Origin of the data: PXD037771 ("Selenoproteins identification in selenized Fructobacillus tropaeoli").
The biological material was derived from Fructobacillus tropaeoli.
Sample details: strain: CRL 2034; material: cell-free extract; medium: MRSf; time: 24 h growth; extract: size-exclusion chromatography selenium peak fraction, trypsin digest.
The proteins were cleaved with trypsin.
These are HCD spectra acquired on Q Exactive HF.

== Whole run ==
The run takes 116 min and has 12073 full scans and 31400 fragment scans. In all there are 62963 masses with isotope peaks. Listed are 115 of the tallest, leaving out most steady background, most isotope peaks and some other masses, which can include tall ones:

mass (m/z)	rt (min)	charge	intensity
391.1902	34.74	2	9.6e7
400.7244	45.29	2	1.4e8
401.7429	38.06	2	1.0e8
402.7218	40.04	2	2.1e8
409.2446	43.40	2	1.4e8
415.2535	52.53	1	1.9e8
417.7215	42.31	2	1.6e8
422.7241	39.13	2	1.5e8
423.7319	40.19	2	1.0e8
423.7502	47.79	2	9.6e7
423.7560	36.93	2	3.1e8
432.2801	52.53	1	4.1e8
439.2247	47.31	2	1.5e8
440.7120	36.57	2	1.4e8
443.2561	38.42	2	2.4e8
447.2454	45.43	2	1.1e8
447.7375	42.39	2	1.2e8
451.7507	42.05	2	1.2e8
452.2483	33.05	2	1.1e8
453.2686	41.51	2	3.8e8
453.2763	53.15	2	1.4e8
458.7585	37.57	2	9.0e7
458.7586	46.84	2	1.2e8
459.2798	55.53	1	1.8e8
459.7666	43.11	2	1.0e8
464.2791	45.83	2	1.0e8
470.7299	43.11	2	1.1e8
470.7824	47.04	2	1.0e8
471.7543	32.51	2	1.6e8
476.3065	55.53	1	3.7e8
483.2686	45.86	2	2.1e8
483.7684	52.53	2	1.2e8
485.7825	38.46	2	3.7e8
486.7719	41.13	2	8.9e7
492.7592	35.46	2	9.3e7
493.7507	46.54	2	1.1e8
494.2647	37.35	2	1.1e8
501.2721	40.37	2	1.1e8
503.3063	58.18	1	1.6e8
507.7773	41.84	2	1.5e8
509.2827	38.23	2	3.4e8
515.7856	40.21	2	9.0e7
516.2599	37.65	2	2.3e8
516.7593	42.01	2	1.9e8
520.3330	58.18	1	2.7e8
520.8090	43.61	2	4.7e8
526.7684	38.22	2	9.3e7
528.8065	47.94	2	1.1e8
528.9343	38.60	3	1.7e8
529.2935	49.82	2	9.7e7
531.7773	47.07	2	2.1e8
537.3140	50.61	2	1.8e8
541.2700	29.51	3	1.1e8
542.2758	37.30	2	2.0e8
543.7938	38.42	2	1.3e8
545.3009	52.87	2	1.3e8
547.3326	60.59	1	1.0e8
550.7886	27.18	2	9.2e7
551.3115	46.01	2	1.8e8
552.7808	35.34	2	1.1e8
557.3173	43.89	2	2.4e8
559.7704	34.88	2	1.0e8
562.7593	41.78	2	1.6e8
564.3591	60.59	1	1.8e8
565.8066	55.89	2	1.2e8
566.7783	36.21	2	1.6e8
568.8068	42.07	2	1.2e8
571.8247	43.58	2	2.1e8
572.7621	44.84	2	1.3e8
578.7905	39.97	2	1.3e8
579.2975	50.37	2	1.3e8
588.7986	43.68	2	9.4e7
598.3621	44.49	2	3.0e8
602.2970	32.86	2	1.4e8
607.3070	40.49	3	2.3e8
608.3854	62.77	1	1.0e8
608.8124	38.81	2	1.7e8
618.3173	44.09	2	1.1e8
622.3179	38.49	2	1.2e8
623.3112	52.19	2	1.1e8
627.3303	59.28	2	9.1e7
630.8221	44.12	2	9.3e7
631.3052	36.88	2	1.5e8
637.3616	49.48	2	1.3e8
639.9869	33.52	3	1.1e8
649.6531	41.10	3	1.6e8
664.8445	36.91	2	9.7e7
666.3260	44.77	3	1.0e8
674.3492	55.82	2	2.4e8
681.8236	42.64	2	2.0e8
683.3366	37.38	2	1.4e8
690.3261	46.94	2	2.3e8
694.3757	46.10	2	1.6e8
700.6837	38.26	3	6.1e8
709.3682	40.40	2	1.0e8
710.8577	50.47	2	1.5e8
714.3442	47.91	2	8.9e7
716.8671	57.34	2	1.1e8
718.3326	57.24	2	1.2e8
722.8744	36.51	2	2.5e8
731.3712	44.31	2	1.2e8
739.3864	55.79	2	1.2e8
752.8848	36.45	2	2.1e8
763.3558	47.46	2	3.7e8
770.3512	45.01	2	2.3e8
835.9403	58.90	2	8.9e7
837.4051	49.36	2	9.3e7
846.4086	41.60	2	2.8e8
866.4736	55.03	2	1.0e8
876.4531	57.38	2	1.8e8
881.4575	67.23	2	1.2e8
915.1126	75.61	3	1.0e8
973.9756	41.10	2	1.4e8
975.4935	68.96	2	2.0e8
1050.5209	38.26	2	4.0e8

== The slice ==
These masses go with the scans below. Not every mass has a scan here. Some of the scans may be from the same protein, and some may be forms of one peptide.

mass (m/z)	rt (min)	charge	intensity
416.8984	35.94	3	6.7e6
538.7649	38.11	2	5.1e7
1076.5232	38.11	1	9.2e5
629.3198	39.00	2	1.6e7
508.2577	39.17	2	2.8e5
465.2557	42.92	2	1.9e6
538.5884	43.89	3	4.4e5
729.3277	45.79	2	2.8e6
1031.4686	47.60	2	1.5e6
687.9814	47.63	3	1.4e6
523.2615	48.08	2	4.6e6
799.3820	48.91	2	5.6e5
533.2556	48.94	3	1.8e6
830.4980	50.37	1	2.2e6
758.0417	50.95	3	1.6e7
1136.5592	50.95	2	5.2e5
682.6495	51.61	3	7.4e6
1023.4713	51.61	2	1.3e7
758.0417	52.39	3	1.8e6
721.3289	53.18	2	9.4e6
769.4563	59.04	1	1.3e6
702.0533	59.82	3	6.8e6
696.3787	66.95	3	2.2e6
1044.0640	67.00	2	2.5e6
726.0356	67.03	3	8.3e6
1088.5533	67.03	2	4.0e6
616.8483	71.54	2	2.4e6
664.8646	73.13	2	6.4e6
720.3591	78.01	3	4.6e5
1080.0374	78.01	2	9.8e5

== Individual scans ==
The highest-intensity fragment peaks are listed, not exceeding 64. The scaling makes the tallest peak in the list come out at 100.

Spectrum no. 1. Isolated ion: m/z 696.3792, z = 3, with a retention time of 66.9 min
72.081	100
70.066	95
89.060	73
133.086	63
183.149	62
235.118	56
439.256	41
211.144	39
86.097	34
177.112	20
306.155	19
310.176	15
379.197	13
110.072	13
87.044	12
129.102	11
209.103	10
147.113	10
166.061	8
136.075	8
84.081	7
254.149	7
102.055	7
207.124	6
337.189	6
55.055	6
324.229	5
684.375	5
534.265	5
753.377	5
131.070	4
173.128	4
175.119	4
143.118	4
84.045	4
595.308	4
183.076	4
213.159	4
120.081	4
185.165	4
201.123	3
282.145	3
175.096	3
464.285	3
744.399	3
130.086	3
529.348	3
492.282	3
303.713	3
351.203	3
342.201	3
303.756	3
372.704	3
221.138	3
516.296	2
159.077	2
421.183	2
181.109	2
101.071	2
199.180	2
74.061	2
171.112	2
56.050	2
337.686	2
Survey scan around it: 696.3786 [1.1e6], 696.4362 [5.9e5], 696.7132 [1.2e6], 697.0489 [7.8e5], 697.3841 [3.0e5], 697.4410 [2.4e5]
Peptide matches:
#1 (pyro)-QAVPLLDPHAPIVGTGVEYK, 90%
From: DNA-directed RNA polymerase subunit beta (rpoB, A0A3F3HHE0)
Peak identities:
- 70.07: immonium P
- 72.08: immonium V
- 74.06: y1 2+
- 84.05: a1
- 84.08: immonium K-NH3
- 86.10: immonium L/I
- 101.07: immonium Q
- 102.06: immonium E
- 110.07: immonium H
- 129.10: y1-H2O
- 130.09: y1-NH3
- 136.08: immonium Y
- 147.11: y1
- 183.08: b2
- 254.15: a3
- 282.15: b3
- 306.16: int. PHA
- 310.18: y2
- 324.23: int. PLL
- 342.20: int. LLD
- 351.20: a4
- 379.20: b4
- 421.18: int. DPHA
- 439.26: int. PLLD
- 464.29: a5
- 492.28: b5
- 516.30: int. PHAPI
- 595.31: y5
- 684.38: y13 2+
- 753.38: y7

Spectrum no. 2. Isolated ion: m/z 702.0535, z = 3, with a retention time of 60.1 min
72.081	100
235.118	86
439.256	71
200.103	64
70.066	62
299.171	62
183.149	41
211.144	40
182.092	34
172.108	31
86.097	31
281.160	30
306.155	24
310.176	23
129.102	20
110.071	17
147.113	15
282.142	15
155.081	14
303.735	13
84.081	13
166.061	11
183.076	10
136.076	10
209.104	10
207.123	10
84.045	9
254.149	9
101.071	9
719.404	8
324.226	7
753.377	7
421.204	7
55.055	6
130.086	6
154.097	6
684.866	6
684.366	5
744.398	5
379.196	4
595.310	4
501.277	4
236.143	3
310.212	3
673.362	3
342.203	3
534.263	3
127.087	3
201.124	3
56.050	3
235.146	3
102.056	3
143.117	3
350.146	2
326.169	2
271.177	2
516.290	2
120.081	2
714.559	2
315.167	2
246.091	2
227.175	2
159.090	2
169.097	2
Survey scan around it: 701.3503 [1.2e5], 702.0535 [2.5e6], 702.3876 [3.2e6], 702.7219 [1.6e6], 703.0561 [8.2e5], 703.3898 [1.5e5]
Relative to scan 1, this peptide measures about 17.02 Da heavier. Shared peaks include scan 1's y1, y2, y5, y7 and y13 2+. Shifted by that mass: that scan's b2 to 200.10, b3 to 299.17.
Peptide matches:
#1 QAVPLLDPHAPIVGTGVEYK, 90%
From: DNA-directed RNA polymerase subunit beta (rpoB, A0A3F3HHE0)
Peak identities:
- 70.07: immonium P
- 72.08: immonium V
- 84.05: immonium E-H2O
- 84.08: immonium K-NH3
- 86.10: immonium L/I
- 101.07: a1
- 102.06: immonium E
- 110.07: immonium H
- 129.10: y1-H2O
- 130.09: y1-NH3
- 136.08: immonium Y
- 147.11: y1
- 169.10: int. AP
- 172.11: a2
- 182.09: b2-H2O
- 183.08: b2-NH3
- 183.15: int. PL-CO
- 200.10: b2
- 207.12: int. PH-CO
- 209.10: int. HA
- 211.14: int. PL
- 227.18: int. LL
- 235.12: int. PH
- 271.18: a3
- 281.16: b3-H2O
- 282.14: b3-NH3
- 299.17: b3
- 306.16: int. PHA
- 310.18: y2
- 310.21: int. VPL
- 315.17: int. VGTG
- 324.23: int. PLL
- 326.17: int. LDP
- 342.20: int. LLD
- 350.15: int. DPH
- 379.20: b4-NH3
- 421.20: y3-H2O
- 439.26: int. PLLD
- 516.29: int. PHAPI
- 595.31: y5
- 673.36: int. PLLDPH
- 684.37: y13 2+
- 684.87: y13 2+ isotope
- 719.40: b7-H2O
- 753.38: y7

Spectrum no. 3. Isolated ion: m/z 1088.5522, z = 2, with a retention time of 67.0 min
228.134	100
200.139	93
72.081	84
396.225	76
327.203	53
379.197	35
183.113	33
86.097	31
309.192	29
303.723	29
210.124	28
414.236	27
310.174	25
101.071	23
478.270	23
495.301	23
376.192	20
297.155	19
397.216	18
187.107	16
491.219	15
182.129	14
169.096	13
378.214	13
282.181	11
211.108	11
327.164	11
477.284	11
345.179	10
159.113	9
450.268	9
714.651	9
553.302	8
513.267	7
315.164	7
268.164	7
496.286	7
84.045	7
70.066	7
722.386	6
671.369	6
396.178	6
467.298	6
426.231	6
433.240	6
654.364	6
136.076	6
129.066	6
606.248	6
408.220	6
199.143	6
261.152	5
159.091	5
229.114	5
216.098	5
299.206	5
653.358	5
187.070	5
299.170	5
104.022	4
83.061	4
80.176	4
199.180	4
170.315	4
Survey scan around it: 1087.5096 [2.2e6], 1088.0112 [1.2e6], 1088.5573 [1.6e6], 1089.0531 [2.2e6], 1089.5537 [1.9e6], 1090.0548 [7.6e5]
Peptide matches:
#1 QVVSVGTSVIPFLENDDSNR, 90%
From: DNA-directed RNA polymerase subunit beta (rpoB, A0A3F3HHE0)
Peak identities:
- 70.07: immonium P
- 72.08: immonium V
- 84.05: immonium E-H2O
- 86.10: immonium L/I
- 101.07: a1
- 159.11: int. VS-CO
- 169.10: int. VS-H2O
- 187.11: int. VS
- 199.14: int. VV
- 200.14: a2
- 210.12: b2-H2O
- 211.11: b2-NH3
- 228.13: b2
- 299.21: a3
- 309.19: b3-H2O
- 310.17: b3-NH3
- 327.20: b3
- 345.18: int. SVGT
- 376.19: y3
- 396.23: b4-H2O
- 414.24: b4
- 491.22: y4
- 553.30: b6-NH3
- 606.25: y5
- 653.36: b7-H2O
- 671.37: b7

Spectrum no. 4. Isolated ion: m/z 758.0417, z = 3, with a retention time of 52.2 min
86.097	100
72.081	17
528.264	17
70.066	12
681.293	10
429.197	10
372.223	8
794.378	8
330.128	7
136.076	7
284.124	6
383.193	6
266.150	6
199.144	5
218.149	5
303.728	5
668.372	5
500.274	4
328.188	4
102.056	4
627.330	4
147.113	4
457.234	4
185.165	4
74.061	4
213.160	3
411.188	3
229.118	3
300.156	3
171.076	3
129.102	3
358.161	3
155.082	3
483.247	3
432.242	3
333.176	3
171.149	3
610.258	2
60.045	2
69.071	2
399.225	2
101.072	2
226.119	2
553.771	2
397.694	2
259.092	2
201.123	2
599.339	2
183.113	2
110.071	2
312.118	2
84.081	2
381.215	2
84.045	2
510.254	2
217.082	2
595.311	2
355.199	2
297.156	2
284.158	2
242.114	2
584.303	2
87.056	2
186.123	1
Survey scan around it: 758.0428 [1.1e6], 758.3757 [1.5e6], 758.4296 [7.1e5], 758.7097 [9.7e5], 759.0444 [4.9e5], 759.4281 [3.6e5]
Peptide matches:
#1 AAHDSGAAIISTAPGEVEYVDAK, 90%
From: DNA-directed RNA polymerase subunit beta (rpoB, A0A3F3HHE0)
Peak identities:
- 60.05: immonium S
- 70.07: immonium P
- 72.08: immonium V
- 74.06: y1 2+
- 84.05: immonium E-H2O
- 84.08: immonium K-NH3
- 86.10: immonium L/I
- 102.06: immonium E
- 110.07: immonium H
- 129.10: y1-H2O
- 136.08: immonium Y
- 147.11: y1
- 155.08: int. PG
- 201.12: y2-NH3
- 218.15: y2
- 226.12: int. APG
- 229.12: int. EV
- 284.12: int. PGE
- 333.18: y3
- 358.16: int. EVE
- 383.19: int. PGEV
- 397.69: b9 2+
- 432.24: y4
- 553.77: y10 2+
- 595.31: y5
- 610.26: b7
- 681.29: b8
- 794.38: b9

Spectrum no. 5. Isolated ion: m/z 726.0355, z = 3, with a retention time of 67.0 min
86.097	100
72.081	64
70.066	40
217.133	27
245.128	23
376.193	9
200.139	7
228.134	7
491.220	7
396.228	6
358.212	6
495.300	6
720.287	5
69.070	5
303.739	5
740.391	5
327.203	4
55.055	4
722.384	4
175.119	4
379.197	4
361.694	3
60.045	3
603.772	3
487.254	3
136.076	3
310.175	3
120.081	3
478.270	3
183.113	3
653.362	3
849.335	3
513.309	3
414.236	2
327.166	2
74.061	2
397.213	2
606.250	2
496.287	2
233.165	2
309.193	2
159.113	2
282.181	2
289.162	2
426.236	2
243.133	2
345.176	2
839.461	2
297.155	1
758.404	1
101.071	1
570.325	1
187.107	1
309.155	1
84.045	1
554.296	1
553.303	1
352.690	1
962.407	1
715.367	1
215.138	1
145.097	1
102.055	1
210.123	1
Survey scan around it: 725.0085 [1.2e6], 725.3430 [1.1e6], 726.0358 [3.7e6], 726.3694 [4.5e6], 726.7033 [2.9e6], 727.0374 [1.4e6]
The same neutral mass as scan 3, at another charge and at about the same time. Recurring here: scan 3's b2, b3, b4, y3, y4 and y5.
Peptide matches:
#1 QVVSVGTSVIPFLENDDSNR, 99%
From: DNA-directed RNA polymerase subunit beta (rpoB, A0A3F3HHE0)
Peak identities:
- 60.05: immonium S
- 70.07: immonium P
- 72.08: immonium V
- 74.06: immonium T
- 84.05: immonium E-H2O
- 86.10: immonium L/I
- 101.07: a1
- 102.06: immonium E
- 120.08: immonium F
- 159.11: int. VS-CO
- 175.12: y1
- 187.11: int. VS
- 200.14: a2
- 210.12: b2-H2O
- 215.14: int. LE-CO
- 217.13: int. PF-CO
- 228.13: b2
- 243.13: int. LE
- 245.13: int. PF
- 289.16: y2
- 309.19: b3-H2O
- 310.18: b3-NH3
- 327.20: b3
- 345.18: int. SVGT
- 358.21: int. IPF
- 376.19: y3
- 396.23: b4-H2O
- 397.21: b4-NH3
- 414.24: b4
- 487.25: int. PFLE
- 491.22: y4
- 513.31: b5
- 553.30: b6-NH3
- 570.33: b6
- 603.77: y10 2+
- 606.25: y5
- 653.36: b7-H2O
- 720.29: y6
- 740.39: b8-H2O
- 758.40: b8
- 839.46: b9-H2O
- 849.34: y7
- 962.41: y8

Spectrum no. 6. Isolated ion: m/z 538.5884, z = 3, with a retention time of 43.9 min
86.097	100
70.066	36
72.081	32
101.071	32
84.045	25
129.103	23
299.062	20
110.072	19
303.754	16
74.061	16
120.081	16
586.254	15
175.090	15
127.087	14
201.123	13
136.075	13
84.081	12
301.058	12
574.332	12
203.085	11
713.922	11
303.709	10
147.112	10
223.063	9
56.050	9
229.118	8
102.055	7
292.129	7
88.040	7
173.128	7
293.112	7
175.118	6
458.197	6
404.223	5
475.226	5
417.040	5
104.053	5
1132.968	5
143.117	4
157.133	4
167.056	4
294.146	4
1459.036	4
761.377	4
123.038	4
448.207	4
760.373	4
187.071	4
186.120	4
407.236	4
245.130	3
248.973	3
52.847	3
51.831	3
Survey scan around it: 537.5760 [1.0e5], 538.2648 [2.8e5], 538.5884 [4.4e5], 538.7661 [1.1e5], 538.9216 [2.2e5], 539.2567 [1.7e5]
Peptide matches:
#1 REDGQLDTYELM(ox)K, 90%
From: DNA-directed RNA polymerase subunit beta (rpoB, A0A3F3HHE0)
Peak identities:
- 74.06: y1 2+
- 84.05: immonium E-H2O
- 84.08: immonium K-NH3
- 86.10: immonium L/I
- 88.04: immonium D
- 101.07: immonium Q
- 102.06: immonium E
- 104.05: immonium M
- 129.10: y1-H2O
- 136.08: immonium Y
- 147.11: y1
- 294.15: y2
- 407.24: y3
- 458.20: b4
- 586.25: b5

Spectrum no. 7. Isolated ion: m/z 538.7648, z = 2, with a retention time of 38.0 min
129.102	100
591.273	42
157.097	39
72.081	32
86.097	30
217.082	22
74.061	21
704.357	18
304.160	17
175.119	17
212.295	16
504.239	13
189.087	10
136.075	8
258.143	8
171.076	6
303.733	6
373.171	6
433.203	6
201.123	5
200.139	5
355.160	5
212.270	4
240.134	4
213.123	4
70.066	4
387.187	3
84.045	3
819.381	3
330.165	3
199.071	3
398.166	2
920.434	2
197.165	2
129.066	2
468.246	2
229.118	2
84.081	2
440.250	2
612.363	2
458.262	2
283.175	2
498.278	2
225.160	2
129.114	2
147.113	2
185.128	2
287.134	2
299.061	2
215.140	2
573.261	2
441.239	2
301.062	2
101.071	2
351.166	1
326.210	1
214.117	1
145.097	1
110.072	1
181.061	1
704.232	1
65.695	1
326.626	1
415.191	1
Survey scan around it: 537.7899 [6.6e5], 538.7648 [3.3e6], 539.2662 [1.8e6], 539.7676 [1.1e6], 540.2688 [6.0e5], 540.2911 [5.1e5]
Peptide matches:
#1 GVTDLSAEER, 99%
From: DNA-directed RNA polymerase subunit beta (rpoB, A0A3F3HHE0)
Peak identities:
- 72.08: immonium V
- 74.06: immonium T
- 84.05: immonium E-H2O
- 86.10: immonium L/I
- 129.10: a2
- 129.11: immonium R
- 157.10: b2
- 175.12: y1
- 189.09: int. TD-CO
- 199.07: int. TD-H2O
- 201.12: int. VT
- 217.08: int. TD
- 229.12: int. DL
- 240.13: b3-H2O
- 258.14: b3
- 287.13: y2-NH3
- 304.16: y2
- 330.17: int. TDL
- 355.16: b4-H2O
- 373.17: b4
- 387.19: int. DLSA
- 415.19: y3-H2O
- 433.20: y3
- 468.25: b5-H2O
- 504.24: y4
- 573.26: y5-H2O
- 591.27: y5
- 704.36: y6
- 819.38: y7
- 920.43: y8

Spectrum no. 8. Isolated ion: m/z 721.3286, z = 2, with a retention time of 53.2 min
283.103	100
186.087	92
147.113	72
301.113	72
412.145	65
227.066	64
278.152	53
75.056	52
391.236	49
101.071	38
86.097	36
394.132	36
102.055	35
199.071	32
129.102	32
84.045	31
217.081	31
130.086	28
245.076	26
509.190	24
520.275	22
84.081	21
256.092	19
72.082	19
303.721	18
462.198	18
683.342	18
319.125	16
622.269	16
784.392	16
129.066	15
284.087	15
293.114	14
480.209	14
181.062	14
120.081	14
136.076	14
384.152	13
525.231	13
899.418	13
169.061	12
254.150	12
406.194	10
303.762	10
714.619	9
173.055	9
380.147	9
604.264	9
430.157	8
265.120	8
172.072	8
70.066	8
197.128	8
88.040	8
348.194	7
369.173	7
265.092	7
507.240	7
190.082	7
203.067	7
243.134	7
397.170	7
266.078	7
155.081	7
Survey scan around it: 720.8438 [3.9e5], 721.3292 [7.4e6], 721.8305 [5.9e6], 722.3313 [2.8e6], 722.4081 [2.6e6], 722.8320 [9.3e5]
Peptide matches:
#1 EDGQLDTYELMK, 99%
From: DNA-directed RNA polymerase subunit beta (rpoB, A0A3F3HHE0)
Peak identities:
- 84.05: immonium E-H2O
- 84.08: immonium K-NH3
- 86.10: immonium L/I
- 88.04: immonium D
- 101.07: immonium Q
- 102.06: a1
- 129.10: y1-H2O
- 130.09: y1-NH3
- 136.08: immonium Y
- 147.11: y1
- 217.08: a2
- 227.07: b2-H2O
- 245.08: b2
- 278.15: y2
- 284.09: b3-H2O
- 301.11: int. DGQ
- 380.15: int. DTY
- 391.24: y3
- 406.19: int. YEL
- 412.15: b4-H2O
- 430.16: b4
- 509.19: int. DTYE
- 520.28: y4
- 525.23: b5-H2O
- 683.34: y5
- 784.39: y6
- 899.42: y7

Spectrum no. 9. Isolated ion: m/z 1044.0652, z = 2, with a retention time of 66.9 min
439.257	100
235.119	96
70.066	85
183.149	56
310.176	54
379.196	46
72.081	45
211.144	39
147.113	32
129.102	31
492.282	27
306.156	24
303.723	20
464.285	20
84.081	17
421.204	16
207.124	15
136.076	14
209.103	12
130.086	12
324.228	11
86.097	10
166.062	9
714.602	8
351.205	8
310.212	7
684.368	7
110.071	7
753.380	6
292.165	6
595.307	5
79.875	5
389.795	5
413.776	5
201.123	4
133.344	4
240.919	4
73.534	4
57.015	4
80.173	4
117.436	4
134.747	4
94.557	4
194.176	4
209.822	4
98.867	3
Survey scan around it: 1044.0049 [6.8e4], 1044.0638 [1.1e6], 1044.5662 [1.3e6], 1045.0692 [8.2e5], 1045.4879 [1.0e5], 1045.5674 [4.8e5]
Same neutral mass as scan 1, in a different charge state and at about the same time. Recurring here: that scan's b4, b5, y1, y2, y5, y7 and y13 2+.
Peptide matches:
#1 (pyro)-QAVPLLDPHAPIVGTGVEYK, 90%
From: DNA-directed RNA polymerase subunit beta (rpoB, A0A3F3HHE0)
Peak identities:
- 70.07: immonium P
- 72.08: immonium V
- 84.08: immonium K-NH3
- 86.10: immonium L/I
- 110.07: immonium H
- 129.10: y1-H2O
- 130.09: y1-NH3
- 136.08: immonium Y
- 147.11: y1
- 183.15: int. PL-CO
- 207.12: int. PH-CO
- 209.10: int. HA
- 211.14: int. PL
- 235.12: int. PH
- 292.17: y2-H2O
- 306.16: int. PHA
- 310.18: y2
- 310.21: int. VPL
- 324.23: int. PLL
- 351.21: a4
- 379.20: b4
- 421.20: y3-H2O
- 439.26: int. PLLD
- 464.29: a5
- 492.28: b5
- 595.31: y5
- 684.37: y13 2+
- 753.38: y7

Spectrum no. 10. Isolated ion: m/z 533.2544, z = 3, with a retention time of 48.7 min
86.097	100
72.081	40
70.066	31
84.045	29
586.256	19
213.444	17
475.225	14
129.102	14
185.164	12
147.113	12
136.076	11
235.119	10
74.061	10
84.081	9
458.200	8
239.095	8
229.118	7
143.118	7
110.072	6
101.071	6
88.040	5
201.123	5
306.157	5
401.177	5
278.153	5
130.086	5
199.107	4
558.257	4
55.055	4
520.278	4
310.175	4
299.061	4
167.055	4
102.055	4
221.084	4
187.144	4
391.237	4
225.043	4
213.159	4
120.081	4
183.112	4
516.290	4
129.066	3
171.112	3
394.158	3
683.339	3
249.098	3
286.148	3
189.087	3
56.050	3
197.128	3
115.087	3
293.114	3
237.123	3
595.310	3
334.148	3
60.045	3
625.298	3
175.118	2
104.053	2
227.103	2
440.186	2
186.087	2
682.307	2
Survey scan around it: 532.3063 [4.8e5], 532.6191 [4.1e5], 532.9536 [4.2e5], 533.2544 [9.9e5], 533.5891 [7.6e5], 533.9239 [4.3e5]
Compared with scan 6, this peptide measures about 16.00 Da lighter. Shared peaks include that scan's b4, b5, y1 and y1 2+. Shifted by that mass: scan 6's y3 to 391.24.
Peptide matches:
#1 REDGQLDTYELMK, 99%
From: DNA-directed RNA polymerase subunit beta (rpoB, A0A3F3HHE0)
Peak identities:
- 74.06: y1 2+
- 84.05: immonium E-H2O
- 84.08: immonium K-NH3
- 86.10: immonium L/I
- 88.04: immonium D
- 101.07: immonium Q
- 102.06: immonium E
- 104.05: immonium M
- 129.10: y1-H2O
- 130.09: y1-NH3
- 136.08: immonium Y
- 147.11: y1
- 278.15: y2
- 286.15: b2
- 391.24: y3
- 394.16: int. TYE
- 401.18: b3
- 440.19: b4-H2O
- 458.20: b4
- 520.28: y4
- 586.26: b5
- 682.31: b6-NH3
- 683.34: y5

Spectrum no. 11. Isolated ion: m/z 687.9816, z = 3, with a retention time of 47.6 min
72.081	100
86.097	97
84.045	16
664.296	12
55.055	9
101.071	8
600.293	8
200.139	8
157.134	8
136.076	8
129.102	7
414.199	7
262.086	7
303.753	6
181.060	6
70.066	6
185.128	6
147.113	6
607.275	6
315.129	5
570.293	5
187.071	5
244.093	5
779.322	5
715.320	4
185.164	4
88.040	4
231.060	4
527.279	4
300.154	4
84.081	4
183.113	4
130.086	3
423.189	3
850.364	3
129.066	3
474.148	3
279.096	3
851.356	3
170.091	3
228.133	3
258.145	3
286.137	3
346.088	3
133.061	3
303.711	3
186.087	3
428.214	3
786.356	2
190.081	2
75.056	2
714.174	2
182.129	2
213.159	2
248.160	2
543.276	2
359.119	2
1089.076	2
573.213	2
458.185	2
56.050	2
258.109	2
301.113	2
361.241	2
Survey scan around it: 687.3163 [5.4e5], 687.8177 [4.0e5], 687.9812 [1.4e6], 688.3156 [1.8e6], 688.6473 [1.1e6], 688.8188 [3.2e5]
Peptide matches:
#1 VGEQIDDDQVLADGPSM(ox)EK, 99%
From: DNA-directed RNA polymerase subunit beta (rpoB, A0A3F3HHE0)
Peak identities:
- 70.07: immonium P
- 72.08: immonium V
- 84.05: immonium E-H2O
- 84.08: immonium K-NH3
- 86.10: immonium L/I
- 88.04: immonium D
- 101.07: immonium Q
- 129.10: a2
- 130.09: y1-NH3
- 147.11: y1
- 157.13: int. LA-CO
- 185.13: int. LA
- 185.16: int. VL-CO
- 187.07: int. GE
- 200.14: int. QV-CO
- 213.16: int. VL
- 228.13: int. QV
- 231.06: int. DD
- 244.09: int. DQ
- 258.11: int. EQ
- 258.15: a3
- 286.14: b3
- 300.15: int. LAD
- 315.13: int. GEQ
- 346.09: int. DDD
- 359.12: int. DDQ
- 414.20: b4
- 423.19: y3
- 428.21: int. GEQI
- 458.19: int. DDQV
- 474.15: int. DDDQ
- 527.28: b5
- 543.28: y5-CH4SO
- 607.28: y5
- 664.30: y6
- 715.32: y7-CH4SO
- 779.32: y7
- 786.36: y8-CH4SO
- 850.36: y8

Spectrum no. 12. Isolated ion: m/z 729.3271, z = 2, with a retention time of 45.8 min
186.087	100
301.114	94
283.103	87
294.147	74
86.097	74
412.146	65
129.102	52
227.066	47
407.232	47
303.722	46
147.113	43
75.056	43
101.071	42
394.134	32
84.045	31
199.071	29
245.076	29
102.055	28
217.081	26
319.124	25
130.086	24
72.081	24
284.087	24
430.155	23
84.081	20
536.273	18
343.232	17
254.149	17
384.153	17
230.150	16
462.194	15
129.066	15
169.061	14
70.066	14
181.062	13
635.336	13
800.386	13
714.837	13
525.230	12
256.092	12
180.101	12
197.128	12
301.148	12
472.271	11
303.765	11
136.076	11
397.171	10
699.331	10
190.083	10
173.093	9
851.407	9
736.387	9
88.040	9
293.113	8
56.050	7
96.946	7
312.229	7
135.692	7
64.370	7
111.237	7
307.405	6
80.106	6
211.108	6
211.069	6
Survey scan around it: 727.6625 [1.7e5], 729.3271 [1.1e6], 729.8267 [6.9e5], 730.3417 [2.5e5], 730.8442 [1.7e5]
Compared with scan 8, the neutral mass is about 16.00 Da heavier. Recurring here: that scan's b2, b4 and y1. Shifted by that mass: that scan's y2 to 294.15, y3 to 407.23, y4 to 536.27, y5 to 699.33, y6 to 800.39.
Peptide matches:
#1 EDGQLDTYELM(ox)K, 99%
From: DNA-directed RNA polymerase subunit beta (rpoB, A0A3F3HHE0)
Peak identities:
- 84.05: immonium E-H2O
- 84.08: immonium K-NH3
- 86.10: immonium L/I
- 88.04: immonium D
- 101.07: immonium Q
- 102.06: a1
- 129.10: y1-H2O
- 130.09: y1-NH3
- 136.08: immonium Y
- 147.11: y1
- 217.08: a2
- 227.07: b2-H2O
- 230.15: y2-CH4SO
- 245.08: b2
- 284.09: b3-H2O
- 294.15: y2
- 301.11: int. DGQ
- 343.23: y3-CH4SO
- 407.23: y3
- 412.15: b4-H2O
- 430.16: b4
- 472.27: y4-CH4SO
- 525.23: b5-H2O
- 536.27: y4
- 635.34: y5-CH4SO
- 699.33: y5
- 736.39: y6-CH4SO
- 800.39: y6
- 851.41: y7-CH4SO

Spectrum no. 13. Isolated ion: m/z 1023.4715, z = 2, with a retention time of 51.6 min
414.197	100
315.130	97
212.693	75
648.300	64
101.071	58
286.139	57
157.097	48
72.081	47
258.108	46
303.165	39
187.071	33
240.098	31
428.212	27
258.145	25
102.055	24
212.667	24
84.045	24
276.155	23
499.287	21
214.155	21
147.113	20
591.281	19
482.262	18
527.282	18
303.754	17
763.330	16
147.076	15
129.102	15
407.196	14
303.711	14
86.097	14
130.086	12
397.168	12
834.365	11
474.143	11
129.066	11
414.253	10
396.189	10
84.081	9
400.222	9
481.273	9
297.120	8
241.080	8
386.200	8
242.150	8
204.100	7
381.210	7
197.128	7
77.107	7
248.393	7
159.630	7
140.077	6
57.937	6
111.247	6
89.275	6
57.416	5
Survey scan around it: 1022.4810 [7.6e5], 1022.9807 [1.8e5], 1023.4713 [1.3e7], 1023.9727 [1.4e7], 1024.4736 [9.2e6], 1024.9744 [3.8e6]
Relative to scan 11, this peptide measures about 15.99 Da lighter. The peaks in common include that scan's b3, b4, b5 and y1. Moved by the same mass: that scan's y3 to 407.20, y5 to 591.28, y6 to 648.30, y7 to 763.33, y8 to 834.37.
Peptide matches:
#1 VGEQIDDDQVLADGPSMEK, 99%
From: DNA-directed RNA polymerase subunit beta (rpoB, A0A3F3HHE0)
Peak identities:
- 72.08: immonium V
- 84.05: immonium E-H2O
- 84.08: immonium K-NH3
- 86.10: immonium L/I
- 101.07: immonium Q
- 102.06: immonium E
- 129.10: a2
- 130.09: y1-NH3
- 147.11: y1
- 157.10: b2
- 187.07: int. GE
- 214.16: int. QI-CO
- 240.10: int. EQ-H2O
- 242.15: int. QI
- 258.11: int. EQ
- 258.15: a3
- 276.16: y2
- 286.14: b3
- 297.12: int. GEQ-H2O
- 315.13: int. GEQ
- 396.19: b4-H2O
- 397.17: b4-NH3
- 407.20: y3
- 414.20: b4
- 428.21: int. GEQI
- 474.14: int. DDDQ
- 499.29: a5
- 527.28: b5
- 591.28: y5
- 648.30: y6
- 763.33: y7
- 834.37: y8

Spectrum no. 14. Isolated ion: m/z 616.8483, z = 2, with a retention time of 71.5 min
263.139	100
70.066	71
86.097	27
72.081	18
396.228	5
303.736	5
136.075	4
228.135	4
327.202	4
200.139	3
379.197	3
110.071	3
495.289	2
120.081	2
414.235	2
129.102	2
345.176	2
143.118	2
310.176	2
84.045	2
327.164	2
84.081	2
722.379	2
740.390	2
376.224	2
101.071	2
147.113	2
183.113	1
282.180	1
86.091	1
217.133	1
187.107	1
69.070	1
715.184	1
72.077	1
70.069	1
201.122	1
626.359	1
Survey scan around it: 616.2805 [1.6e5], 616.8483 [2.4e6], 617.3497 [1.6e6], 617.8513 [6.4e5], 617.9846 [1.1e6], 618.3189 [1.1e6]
Against scan 5, the neutral mass is about 943.40 Da lighter. Shared peaks include that scan's b2, b3 and b4.
Peptide matches:
#1 QVVSVGTSVIPF, 65%
From: DNA-directed RNA polymerase subunit beta (rpoB, A0A3F3HHE0), if the peptide is right
Peak identities:
- 70.07: immonium P
- 72.08: immonium V
- 84.05: immonium Q-NH3
- 86.10: immonium L/I
- 101.07: a1
- 120.08: immonium F
- 187.11: int. VS
- 200.14: a2
- 228.14: b2
- 263.14: y2
- 310.18: b3-NH3
- 327.20: b3
- 345.18: int. SVGT
- 376.22: y3
- 396.23: b4-H2O
- 414.24: b4
- 495.29: b5-H2O
- 740.39: b8-H2O

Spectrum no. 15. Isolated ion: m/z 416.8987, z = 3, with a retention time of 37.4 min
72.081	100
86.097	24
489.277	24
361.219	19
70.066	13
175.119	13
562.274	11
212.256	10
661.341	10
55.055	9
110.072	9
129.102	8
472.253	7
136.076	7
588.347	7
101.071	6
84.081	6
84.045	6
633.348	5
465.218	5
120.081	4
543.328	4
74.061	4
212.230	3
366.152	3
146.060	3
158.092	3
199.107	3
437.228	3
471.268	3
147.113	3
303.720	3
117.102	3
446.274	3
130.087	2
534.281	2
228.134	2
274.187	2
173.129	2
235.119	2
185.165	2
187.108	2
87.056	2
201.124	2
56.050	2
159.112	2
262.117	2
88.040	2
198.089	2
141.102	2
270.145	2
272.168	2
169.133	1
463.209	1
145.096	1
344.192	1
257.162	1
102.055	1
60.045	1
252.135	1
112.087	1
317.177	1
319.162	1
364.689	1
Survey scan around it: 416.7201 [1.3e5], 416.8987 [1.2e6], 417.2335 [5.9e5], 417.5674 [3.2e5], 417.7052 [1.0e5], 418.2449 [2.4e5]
Peptide matches:
#1 VPHGGGGVVQSVR, 99%
From: DNA-directed RNA polymerase subunit beta (rpoB, A0A3F3HHE0)
Peak identities:
- 60.05: immonium S
- 70.07: immonium P
- 72.08: immonium V
- 84.05: immonium Q-NH3
- 101.07: immonium Q
- 110.07: immonium H
- 112.09: immonium R-NH3
- 158.09: y1-NH3
- 159.11: int. SV-CO
- 169.13: a2
- 175.12: y1
- 187.11: int. SV
- 228.13: int. VQ
- 235.12: int. PH
- 257.16: y2-NH3
- 274.19: y2
- 344.19: y3-NH3
- 361.22: y3
- 471.27: y4-H2O
- 472.25: y4-NH3
- 489.28: y4
- 534.28: a7
- 562.27: b7
- 588.35: y5
- 633.35: a8
- 661.34: b8

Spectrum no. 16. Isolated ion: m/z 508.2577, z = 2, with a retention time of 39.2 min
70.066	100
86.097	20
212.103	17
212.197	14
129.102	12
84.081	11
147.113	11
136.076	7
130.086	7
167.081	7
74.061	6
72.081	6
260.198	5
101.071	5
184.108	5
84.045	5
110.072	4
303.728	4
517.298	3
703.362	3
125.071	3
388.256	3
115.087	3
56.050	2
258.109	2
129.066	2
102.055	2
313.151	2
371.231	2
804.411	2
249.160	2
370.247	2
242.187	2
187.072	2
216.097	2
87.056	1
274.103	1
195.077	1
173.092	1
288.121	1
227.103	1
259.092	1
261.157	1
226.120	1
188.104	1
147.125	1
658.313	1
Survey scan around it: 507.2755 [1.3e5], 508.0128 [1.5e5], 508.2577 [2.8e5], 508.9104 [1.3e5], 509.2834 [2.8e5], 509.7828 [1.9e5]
Peptide matches:
#1 PNTGEEQLK, 99%
From: DNA-directed RNA polymerase subunit beta (rpoB, A0A3F3HHE0)
Peak identities:
- 70.07: immonium P
- 74.06: immonium T
- 84.05: immonium E-H2O
- 84.08: immonium K-NH3
- 86.10: immonium L/I
- 87.06: immonium N
- 101.07: immonium Q
- 102.06: immonium E
- 129.10: y1-H2O
- 130.09: y1-NH3
- 147.11: y1
- 184.11: a2
- 187.07: int. GE
- 188.10: int. NT-CO
- 195.08: b2-NH3
- 212.10: b2
- 216.10: int. NT
- 242.19: y2-H2O
- 258.11: int. EQ
- 259.09: int. EE
- 260.20: y2
- 288.12: int. TGE
- 313.15: b3
- 370.25: y3-H2O
- 371.23: y3-NH3
- 388.26: y3
- 517.30: y4
- 703.36: y6
- 804.41: y7

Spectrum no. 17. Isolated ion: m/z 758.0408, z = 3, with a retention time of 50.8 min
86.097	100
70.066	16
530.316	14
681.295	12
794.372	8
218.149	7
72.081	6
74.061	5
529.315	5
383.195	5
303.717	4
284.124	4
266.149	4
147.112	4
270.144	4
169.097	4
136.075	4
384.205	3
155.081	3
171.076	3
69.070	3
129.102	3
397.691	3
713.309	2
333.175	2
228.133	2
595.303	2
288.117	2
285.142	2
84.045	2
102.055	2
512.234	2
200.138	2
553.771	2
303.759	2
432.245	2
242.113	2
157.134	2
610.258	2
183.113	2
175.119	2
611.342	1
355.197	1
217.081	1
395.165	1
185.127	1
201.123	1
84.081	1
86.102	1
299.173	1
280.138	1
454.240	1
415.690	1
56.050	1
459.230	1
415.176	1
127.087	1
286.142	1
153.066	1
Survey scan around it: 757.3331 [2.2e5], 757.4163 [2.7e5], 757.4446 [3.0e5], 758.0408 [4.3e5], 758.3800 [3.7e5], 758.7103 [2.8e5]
The same precursor as scan 4. Recurring here: scan 4's b9 2+, y1, y1 2+, y2, y3, y4, y5 and y10 2+.
Peptide matches:
#1 AAHDSGAAIISTAPGEVEYVDAK, 99%
From: DNA-directed RNA polymerase subunit beta (rpoB, A0A3F3HHE0)
Peak identities:
- 70.07: immonium P
- 72.08: immonium V
- 74.06: y1 2+
- 84.05: immonium E-H2O
- 84.08: immonium K-NH3
- 86.10: immonium L/I
- 102.06: immonium E
- 127.09: int. PG-CO
- 129.10: y1-H2O
- 136.08: immonium Y
- 147.11: y1
- 155.08: int. PG
- 157.13: int. AI-CO
- 169.10: int. AP
- 185.13: int. AI
- 200.14: y2-H2O
- 201.12: y2-NH3
- 218.15: y2
- 270.14: int. TAP
- 280.14: b3
- 284.12: int. PGE
- 286.14: int. GEV
- 333.18: y3
- 395.17: b4
- 397.69: b9 2+
- 432.25: y4
- 454.24: b10 2+
- 512.23: int. PGEVE
- 553.77: y10 2+
- 595.30: y5
- 610.26: b7
- 681.30: b8
- 794.37: b9

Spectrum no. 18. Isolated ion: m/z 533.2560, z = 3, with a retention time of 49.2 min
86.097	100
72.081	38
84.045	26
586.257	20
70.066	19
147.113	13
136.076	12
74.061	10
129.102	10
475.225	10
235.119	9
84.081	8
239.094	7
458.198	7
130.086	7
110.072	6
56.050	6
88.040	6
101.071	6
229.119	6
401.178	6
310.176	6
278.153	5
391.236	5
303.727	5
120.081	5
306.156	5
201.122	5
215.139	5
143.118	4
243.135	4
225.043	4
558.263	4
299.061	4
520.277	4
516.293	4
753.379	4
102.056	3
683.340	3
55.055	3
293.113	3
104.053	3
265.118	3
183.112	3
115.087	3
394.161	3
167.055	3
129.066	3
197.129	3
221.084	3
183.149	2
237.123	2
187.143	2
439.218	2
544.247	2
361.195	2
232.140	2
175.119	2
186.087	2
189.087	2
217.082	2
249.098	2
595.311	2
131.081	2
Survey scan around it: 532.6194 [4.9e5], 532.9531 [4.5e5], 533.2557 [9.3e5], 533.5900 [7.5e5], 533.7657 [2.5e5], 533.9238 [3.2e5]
Same precursor as scan 10 and at about the same time. Shared peaks include that scan's b4, b5, y1, y1 2+, y2, y3, y4 and y5.
Peptide matches:
#1 REDGQLDTYELMK, 99%
From: DNA-directed RNA polymerase subunit beta (rpoB, A0A3F3HHE0)
Peak identities:
- 74.06: y1 2+
- 84.05: immonium E-H2O
- 84.08: immonium K-NH3
- 86.10: immonium L/I
- 88.04: immonium D
- 101.07: immonium Q
- 102.06: immonium E
- 104.05: immonium M
- 129.10: y1-H2O
- 130.09: y1-NH3
- 136.08: immonium Y
- 147.11: y1
- 186.09: int. GQ
- 189.09: int. DT-CO
- 201.12: int. LD-CO
- 215.14: int. EL-CO
- 217.08: int. DT
- 229.12: int. LD
- 237.12: int. TY-CO
- 243.14: int. EL
- 265.12: int. TY
- 278.15: y2
- 293.11: int. YE
- 391.24: y3
- 394.16: int. TYE
- 401.18: b3
- 458.20: b4
- 520.28: y4
- 558.26: a5
- 586.26: b5
- 683.34: y5

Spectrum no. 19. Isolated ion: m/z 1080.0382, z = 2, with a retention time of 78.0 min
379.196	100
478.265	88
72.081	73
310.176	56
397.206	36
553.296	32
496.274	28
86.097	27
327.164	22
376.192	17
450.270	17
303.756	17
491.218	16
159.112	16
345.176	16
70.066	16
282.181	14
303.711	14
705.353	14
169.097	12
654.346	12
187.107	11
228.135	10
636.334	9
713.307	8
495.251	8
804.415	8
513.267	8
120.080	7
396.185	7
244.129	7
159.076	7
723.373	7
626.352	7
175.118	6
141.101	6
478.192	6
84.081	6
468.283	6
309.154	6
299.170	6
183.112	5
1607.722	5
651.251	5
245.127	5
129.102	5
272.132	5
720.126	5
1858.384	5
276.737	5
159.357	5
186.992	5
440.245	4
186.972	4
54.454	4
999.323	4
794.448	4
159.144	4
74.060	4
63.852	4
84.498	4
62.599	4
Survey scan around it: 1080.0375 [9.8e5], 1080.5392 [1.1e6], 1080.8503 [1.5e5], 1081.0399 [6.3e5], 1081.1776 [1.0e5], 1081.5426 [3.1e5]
Relative to scan 5, this peptide measures about 17.02 Da lighter. The peaks in common include that scan's y1, y3 and y4. Shifted by that mass: that scan's b3 to 310.18, b4 to 397.21, b5 to 496.27, b6 to 553.30.
Peptide matches:
#1 (pyro)-QVVSVGTSVIPFLENDDSNR, 90%
From: DNA-directed RNA polymerase subunit beta (rpoB, A0A3F3HHE0)
Peak identities:
- 70.07: immonium P
- 72.08: immonium V
- 74.06: immonium T
- 86.10: immonium L/I
- 120.08: immonium F
- 159.08: int. GT
- 159.11: int. VS-CO
- 169.10: int. VS-H2O
- 175.12: y1
- 183.11: a2
- 187.11: int. VS
- 244.13: int. SVG
- 245.13: int. PF
- 272.13: y2-NH3
- 282.18: a3
- 310.18: b3
- 345.18: int. SVGT
- 376.19: y3
- 379.20: b4-H2O
- 397.21: b4
- 468.28: a5
- 478.27: b5-H2O
- 491.22: y4
- 496.27: b5
- 553.30: b6
- 626.35: a7
- 636.33: b7-H2O
- 654.35: b7

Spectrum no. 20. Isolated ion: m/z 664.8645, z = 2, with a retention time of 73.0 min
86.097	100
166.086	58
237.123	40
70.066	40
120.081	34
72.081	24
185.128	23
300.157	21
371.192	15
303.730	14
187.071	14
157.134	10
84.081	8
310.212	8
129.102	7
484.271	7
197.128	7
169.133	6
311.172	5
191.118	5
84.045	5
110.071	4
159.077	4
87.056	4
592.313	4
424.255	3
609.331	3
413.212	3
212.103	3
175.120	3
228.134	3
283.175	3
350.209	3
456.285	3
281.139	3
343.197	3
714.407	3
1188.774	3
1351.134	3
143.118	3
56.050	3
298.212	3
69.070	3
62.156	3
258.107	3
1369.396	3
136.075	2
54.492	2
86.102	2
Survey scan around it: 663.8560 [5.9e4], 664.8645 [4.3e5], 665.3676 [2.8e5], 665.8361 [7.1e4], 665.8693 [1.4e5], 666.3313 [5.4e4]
Peptide matches:
#1 GELALGQNPVIAF, 99%
From: DNA-directed RNA polymerase subunit beta (rpoB, A0A3F3HHE0)
Peak identities:
- 70.07: immonium P
- 72.08: immonium V
- 84.05: immonium E-H2O
- 86.10: immonium L/I
- 87.06: immonium N
- 120.08: immonium F
- 157.13: int. LA-CO
- 159.08: a2
- 166.09: y1
- 169.13: int. PV-CO
- 185.13: int. LA
- 187.07: b2
- 197.13: int. PV
- 212.10: int. NP
- 237.12: y2
- 298.21: int. LAL
- 300.16: b3
- 310.21: int. PVI
- 311.17: int. NPV
- 343.20: a4
- 350.21: y3
- 371.19: b4
- 413.21: int. LGQN
- 424.26: int. NPVI
- 456.29: a5
- 484.27: b5

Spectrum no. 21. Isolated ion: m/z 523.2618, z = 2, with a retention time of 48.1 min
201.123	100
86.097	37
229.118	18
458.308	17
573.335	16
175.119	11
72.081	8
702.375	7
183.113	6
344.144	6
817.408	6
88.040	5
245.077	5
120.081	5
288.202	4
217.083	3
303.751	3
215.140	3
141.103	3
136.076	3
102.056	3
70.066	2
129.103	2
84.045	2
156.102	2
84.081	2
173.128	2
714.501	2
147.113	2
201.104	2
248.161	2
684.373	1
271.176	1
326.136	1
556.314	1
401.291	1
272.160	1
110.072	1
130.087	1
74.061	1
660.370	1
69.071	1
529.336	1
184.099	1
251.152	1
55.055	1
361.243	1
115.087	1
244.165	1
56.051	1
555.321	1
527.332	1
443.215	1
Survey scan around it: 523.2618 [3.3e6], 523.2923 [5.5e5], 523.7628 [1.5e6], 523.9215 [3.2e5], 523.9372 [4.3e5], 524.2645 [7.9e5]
Peptide matches:
#1 DLDEN(deam)GIIR, 99%
From: DNA-directed RNA polymerase subunit beta (rpoB, A0A3F3HHE0)
Peak identities:
- 84.05: immonium E-H2O
- 86.10: immonium L/I
- 88.04: a1
- 102.06: immonium E
- 175.12: y1
- 201.12: a2
- 217.08: int. DE-CO
- 229.12: b2
- 245.08: int. DE
- 271.18: y2-NH3
- 288.20: y2
- 326.14: b3-H2O
- 344.14: b3
- 401.29: y3
- 458.31: y4
- 556.31: y5-NH3
- 573.34: y5
- 684.37: y6-H2O
- 702.38: y6
- 817.41: y7

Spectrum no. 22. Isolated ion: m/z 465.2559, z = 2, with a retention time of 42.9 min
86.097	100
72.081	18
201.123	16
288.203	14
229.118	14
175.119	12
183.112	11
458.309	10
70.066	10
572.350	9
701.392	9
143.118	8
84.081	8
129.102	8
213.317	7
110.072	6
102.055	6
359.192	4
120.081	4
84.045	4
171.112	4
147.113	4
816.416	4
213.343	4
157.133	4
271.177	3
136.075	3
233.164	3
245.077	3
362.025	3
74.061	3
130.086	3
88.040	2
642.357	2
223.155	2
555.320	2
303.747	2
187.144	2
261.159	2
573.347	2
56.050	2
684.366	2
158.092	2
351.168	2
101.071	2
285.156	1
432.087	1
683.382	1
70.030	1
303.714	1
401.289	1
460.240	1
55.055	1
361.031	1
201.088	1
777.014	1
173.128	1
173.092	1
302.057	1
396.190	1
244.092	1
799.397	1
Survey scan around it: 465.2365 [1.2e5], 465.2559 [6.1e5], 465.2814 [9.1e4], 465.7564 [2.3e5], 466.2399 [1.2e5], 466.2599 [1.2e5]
Against scan 21, this peptide measures about 116.01 Da lighter. The peaks in common include scan 21's y1, y2, y3 and y4. Shifted by that mass: scan 21's y7 to 701.39 (y6 here).
Peptide matches:
#1 LDENGIIR, 99%
From: DNA-directed RNA polymerase subunit beta (rpoB, A0A3F3HHE0)
Peak identities:
- 84.05: immonium E-H2O
- 86.10: immonium L/I
- 88.04: immonium D
- 102.06: immonium E
- 143.12: int. GI-CO
- 158.09: y1-NH3
- 171.11: int. GI
- 175.12: y1
- 201.12: a2
- 229.12: b2
- 244.09: int. EN
- 245.08: int. DE
- 271.18: y2-NH3
- 285.16: int. NGI
- 288.20: y2
- 401.29: y3
- 458.31: y4
- 555.32: y5-NH3
- 572.35: y5
- 683.38: y6-H2O
- 684.37: y6-NH3
- 701.39: y6
- 799.40: y7-NH3
- 816.42: y7

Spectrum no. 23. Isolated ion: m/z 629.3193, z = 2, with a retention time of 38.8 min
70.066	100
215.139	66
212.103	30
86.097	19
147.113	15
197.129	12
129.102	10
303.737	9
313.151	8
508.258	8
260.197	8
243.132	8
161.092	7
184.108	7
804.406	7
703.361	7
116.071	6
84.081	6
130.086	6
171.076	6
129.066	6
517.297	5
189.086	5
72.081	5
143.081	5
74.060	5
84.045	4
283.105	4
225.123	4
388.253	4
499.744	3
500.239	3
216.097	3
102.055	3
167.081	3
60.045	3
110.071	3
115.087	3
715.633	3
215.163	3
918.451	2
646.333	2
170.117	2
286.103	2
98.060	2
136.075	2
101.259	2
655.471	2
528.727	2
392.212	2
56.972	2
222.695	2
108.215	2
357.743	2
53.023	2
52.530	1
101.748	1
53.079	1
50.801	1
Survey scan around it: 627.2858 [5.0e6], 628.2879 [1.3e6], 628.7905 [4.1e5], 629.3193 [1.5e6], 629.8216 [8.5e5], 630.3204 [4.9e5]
Relative to scan 16, this peptide measures about 242.12 Da heavier. Recurring here: that scan's y1, y2, y3, y4, y6 and y7.
Peptide matches:
#1 EIPNTGEEQLK, 99%
From: DNA-directed RNA polymerase subunit beta (rpoB, A0A3F3HHE0)
Peak identities:
- 70.07: immonium P
- 74.06: immonium T
- 84.05: immonium E-H2O
- 84.08: immonium K-NH3
- 86.10: immonium L/I
- 102.06: a1
- 129.10: y1-H2O
- 130.09: y1-NH3
- 147.11: y1
- 184.11: int. PN-CO
- 212.10: int. PN
- 215.14: a2
- 216.10: int. NT
- 225.12: b2-H2O
- 243.13: b2
- 260.20: y2
- 313.15: int. PNT
- 388.25: y3
- 499.74: y9-NH3 2+
- 508.26: y9 2+
- 517.30: y4
- 646.33: y5
- 703.36: y6
- 804.41: y7
- 918.45: y8

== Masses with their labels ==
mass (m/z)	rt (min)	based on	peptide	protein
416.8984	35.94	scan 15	VPHGGGGVVQSVR	rpoB
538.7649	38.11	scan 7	GVTDLSAEER	rpoB
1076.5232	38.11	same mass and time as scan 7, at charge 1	GVTDLSAEER	rpoB
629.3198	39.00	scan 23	EIPNTGEEQLK	rpoB
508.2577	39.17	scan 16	PNTGEEQLK	rpoB
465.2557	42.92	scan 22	LDENGIIR	rpoB
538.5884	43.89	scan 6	REDGQLDTYELM(ox)K	rpoB
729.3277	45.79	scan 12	EDGQLDTYELM(ox)K	rpoB
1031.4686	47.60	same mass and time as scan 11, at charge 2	VGEQIDDDQVLADGPSM(ox)EK	rpoB
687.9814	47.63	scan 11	VGEQIDDDQVLADGPSM(ox)EK	rpoB
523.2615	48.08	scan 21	DLDEN(deam)GIIR	rpoB
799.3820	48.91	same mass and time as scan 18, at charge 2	REDGQLDTYELMK	rpoB
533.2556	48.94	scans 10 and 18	REDGQLDTYELMK	rpoB
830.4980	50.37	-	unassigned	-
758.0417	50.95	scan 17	AAHDSGAAIISTAPGEVEYVDAK	rpoB
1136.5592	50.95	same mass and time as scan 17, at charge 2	AAHDSGAAIISTAPGEVEYVDAK	rpoB
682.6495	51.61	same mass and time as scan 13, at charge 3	VGEQIDDDQVLADGPSMEK	rpoB
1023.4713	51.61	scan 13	VGEQIDDDQVLADGPSMEK	rpoB
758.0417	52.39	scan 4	AAHDSGAAIISTAPGEVEYVDAK	rpoB
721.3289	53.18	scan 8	EDGQLDTYELMK	rpoB
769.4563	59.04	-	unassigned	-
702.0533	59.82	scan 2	QAVPLLDPHAPIVGTGVEYK	rpoB
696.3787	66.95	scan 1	(pyro)-QAVPLLDPHAPIVGTGVEYK	rpoB
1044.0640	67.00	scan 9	(pyro)-QAVPLLDPHAPIVGTGVEYK	rpoB
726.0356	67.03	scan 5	QVVSVGTSVIPFLENDDSNR	rpoB
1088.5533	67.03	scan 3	QVVSVGTSVIPFLENDDSNR	rpoB
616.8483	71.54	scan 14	QVVSVGTSVIPF (uncertain)	rpoB, if the peptide is right
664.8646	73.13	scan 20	GELALGQNPVIAF	rpoB
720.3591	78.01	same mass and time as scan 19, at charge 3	(pyro)-QVVSVGTSVIPFLENDDSNR	rpoB
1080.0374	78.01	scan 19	(pyro)-QVVSVGTSVIPFLENDDSNR	rpoB

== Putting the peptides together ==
- Scans 1, 2, 3, 4, 5, 6, 7, 8, 9, 10, 11, 12, 13, 15, 16, 17, 18, 19, 20, 21, 22 and 23: 13 peptides of DNA-directed RNA polymerase subunit beta (rpoB, A0A3F3HHE0). These scans cover residues 623-642, 652-694, 700-712, 730-761, 810-829, 848-857 and 877-889 of its 1205 residues. Scan 14 may belong here too.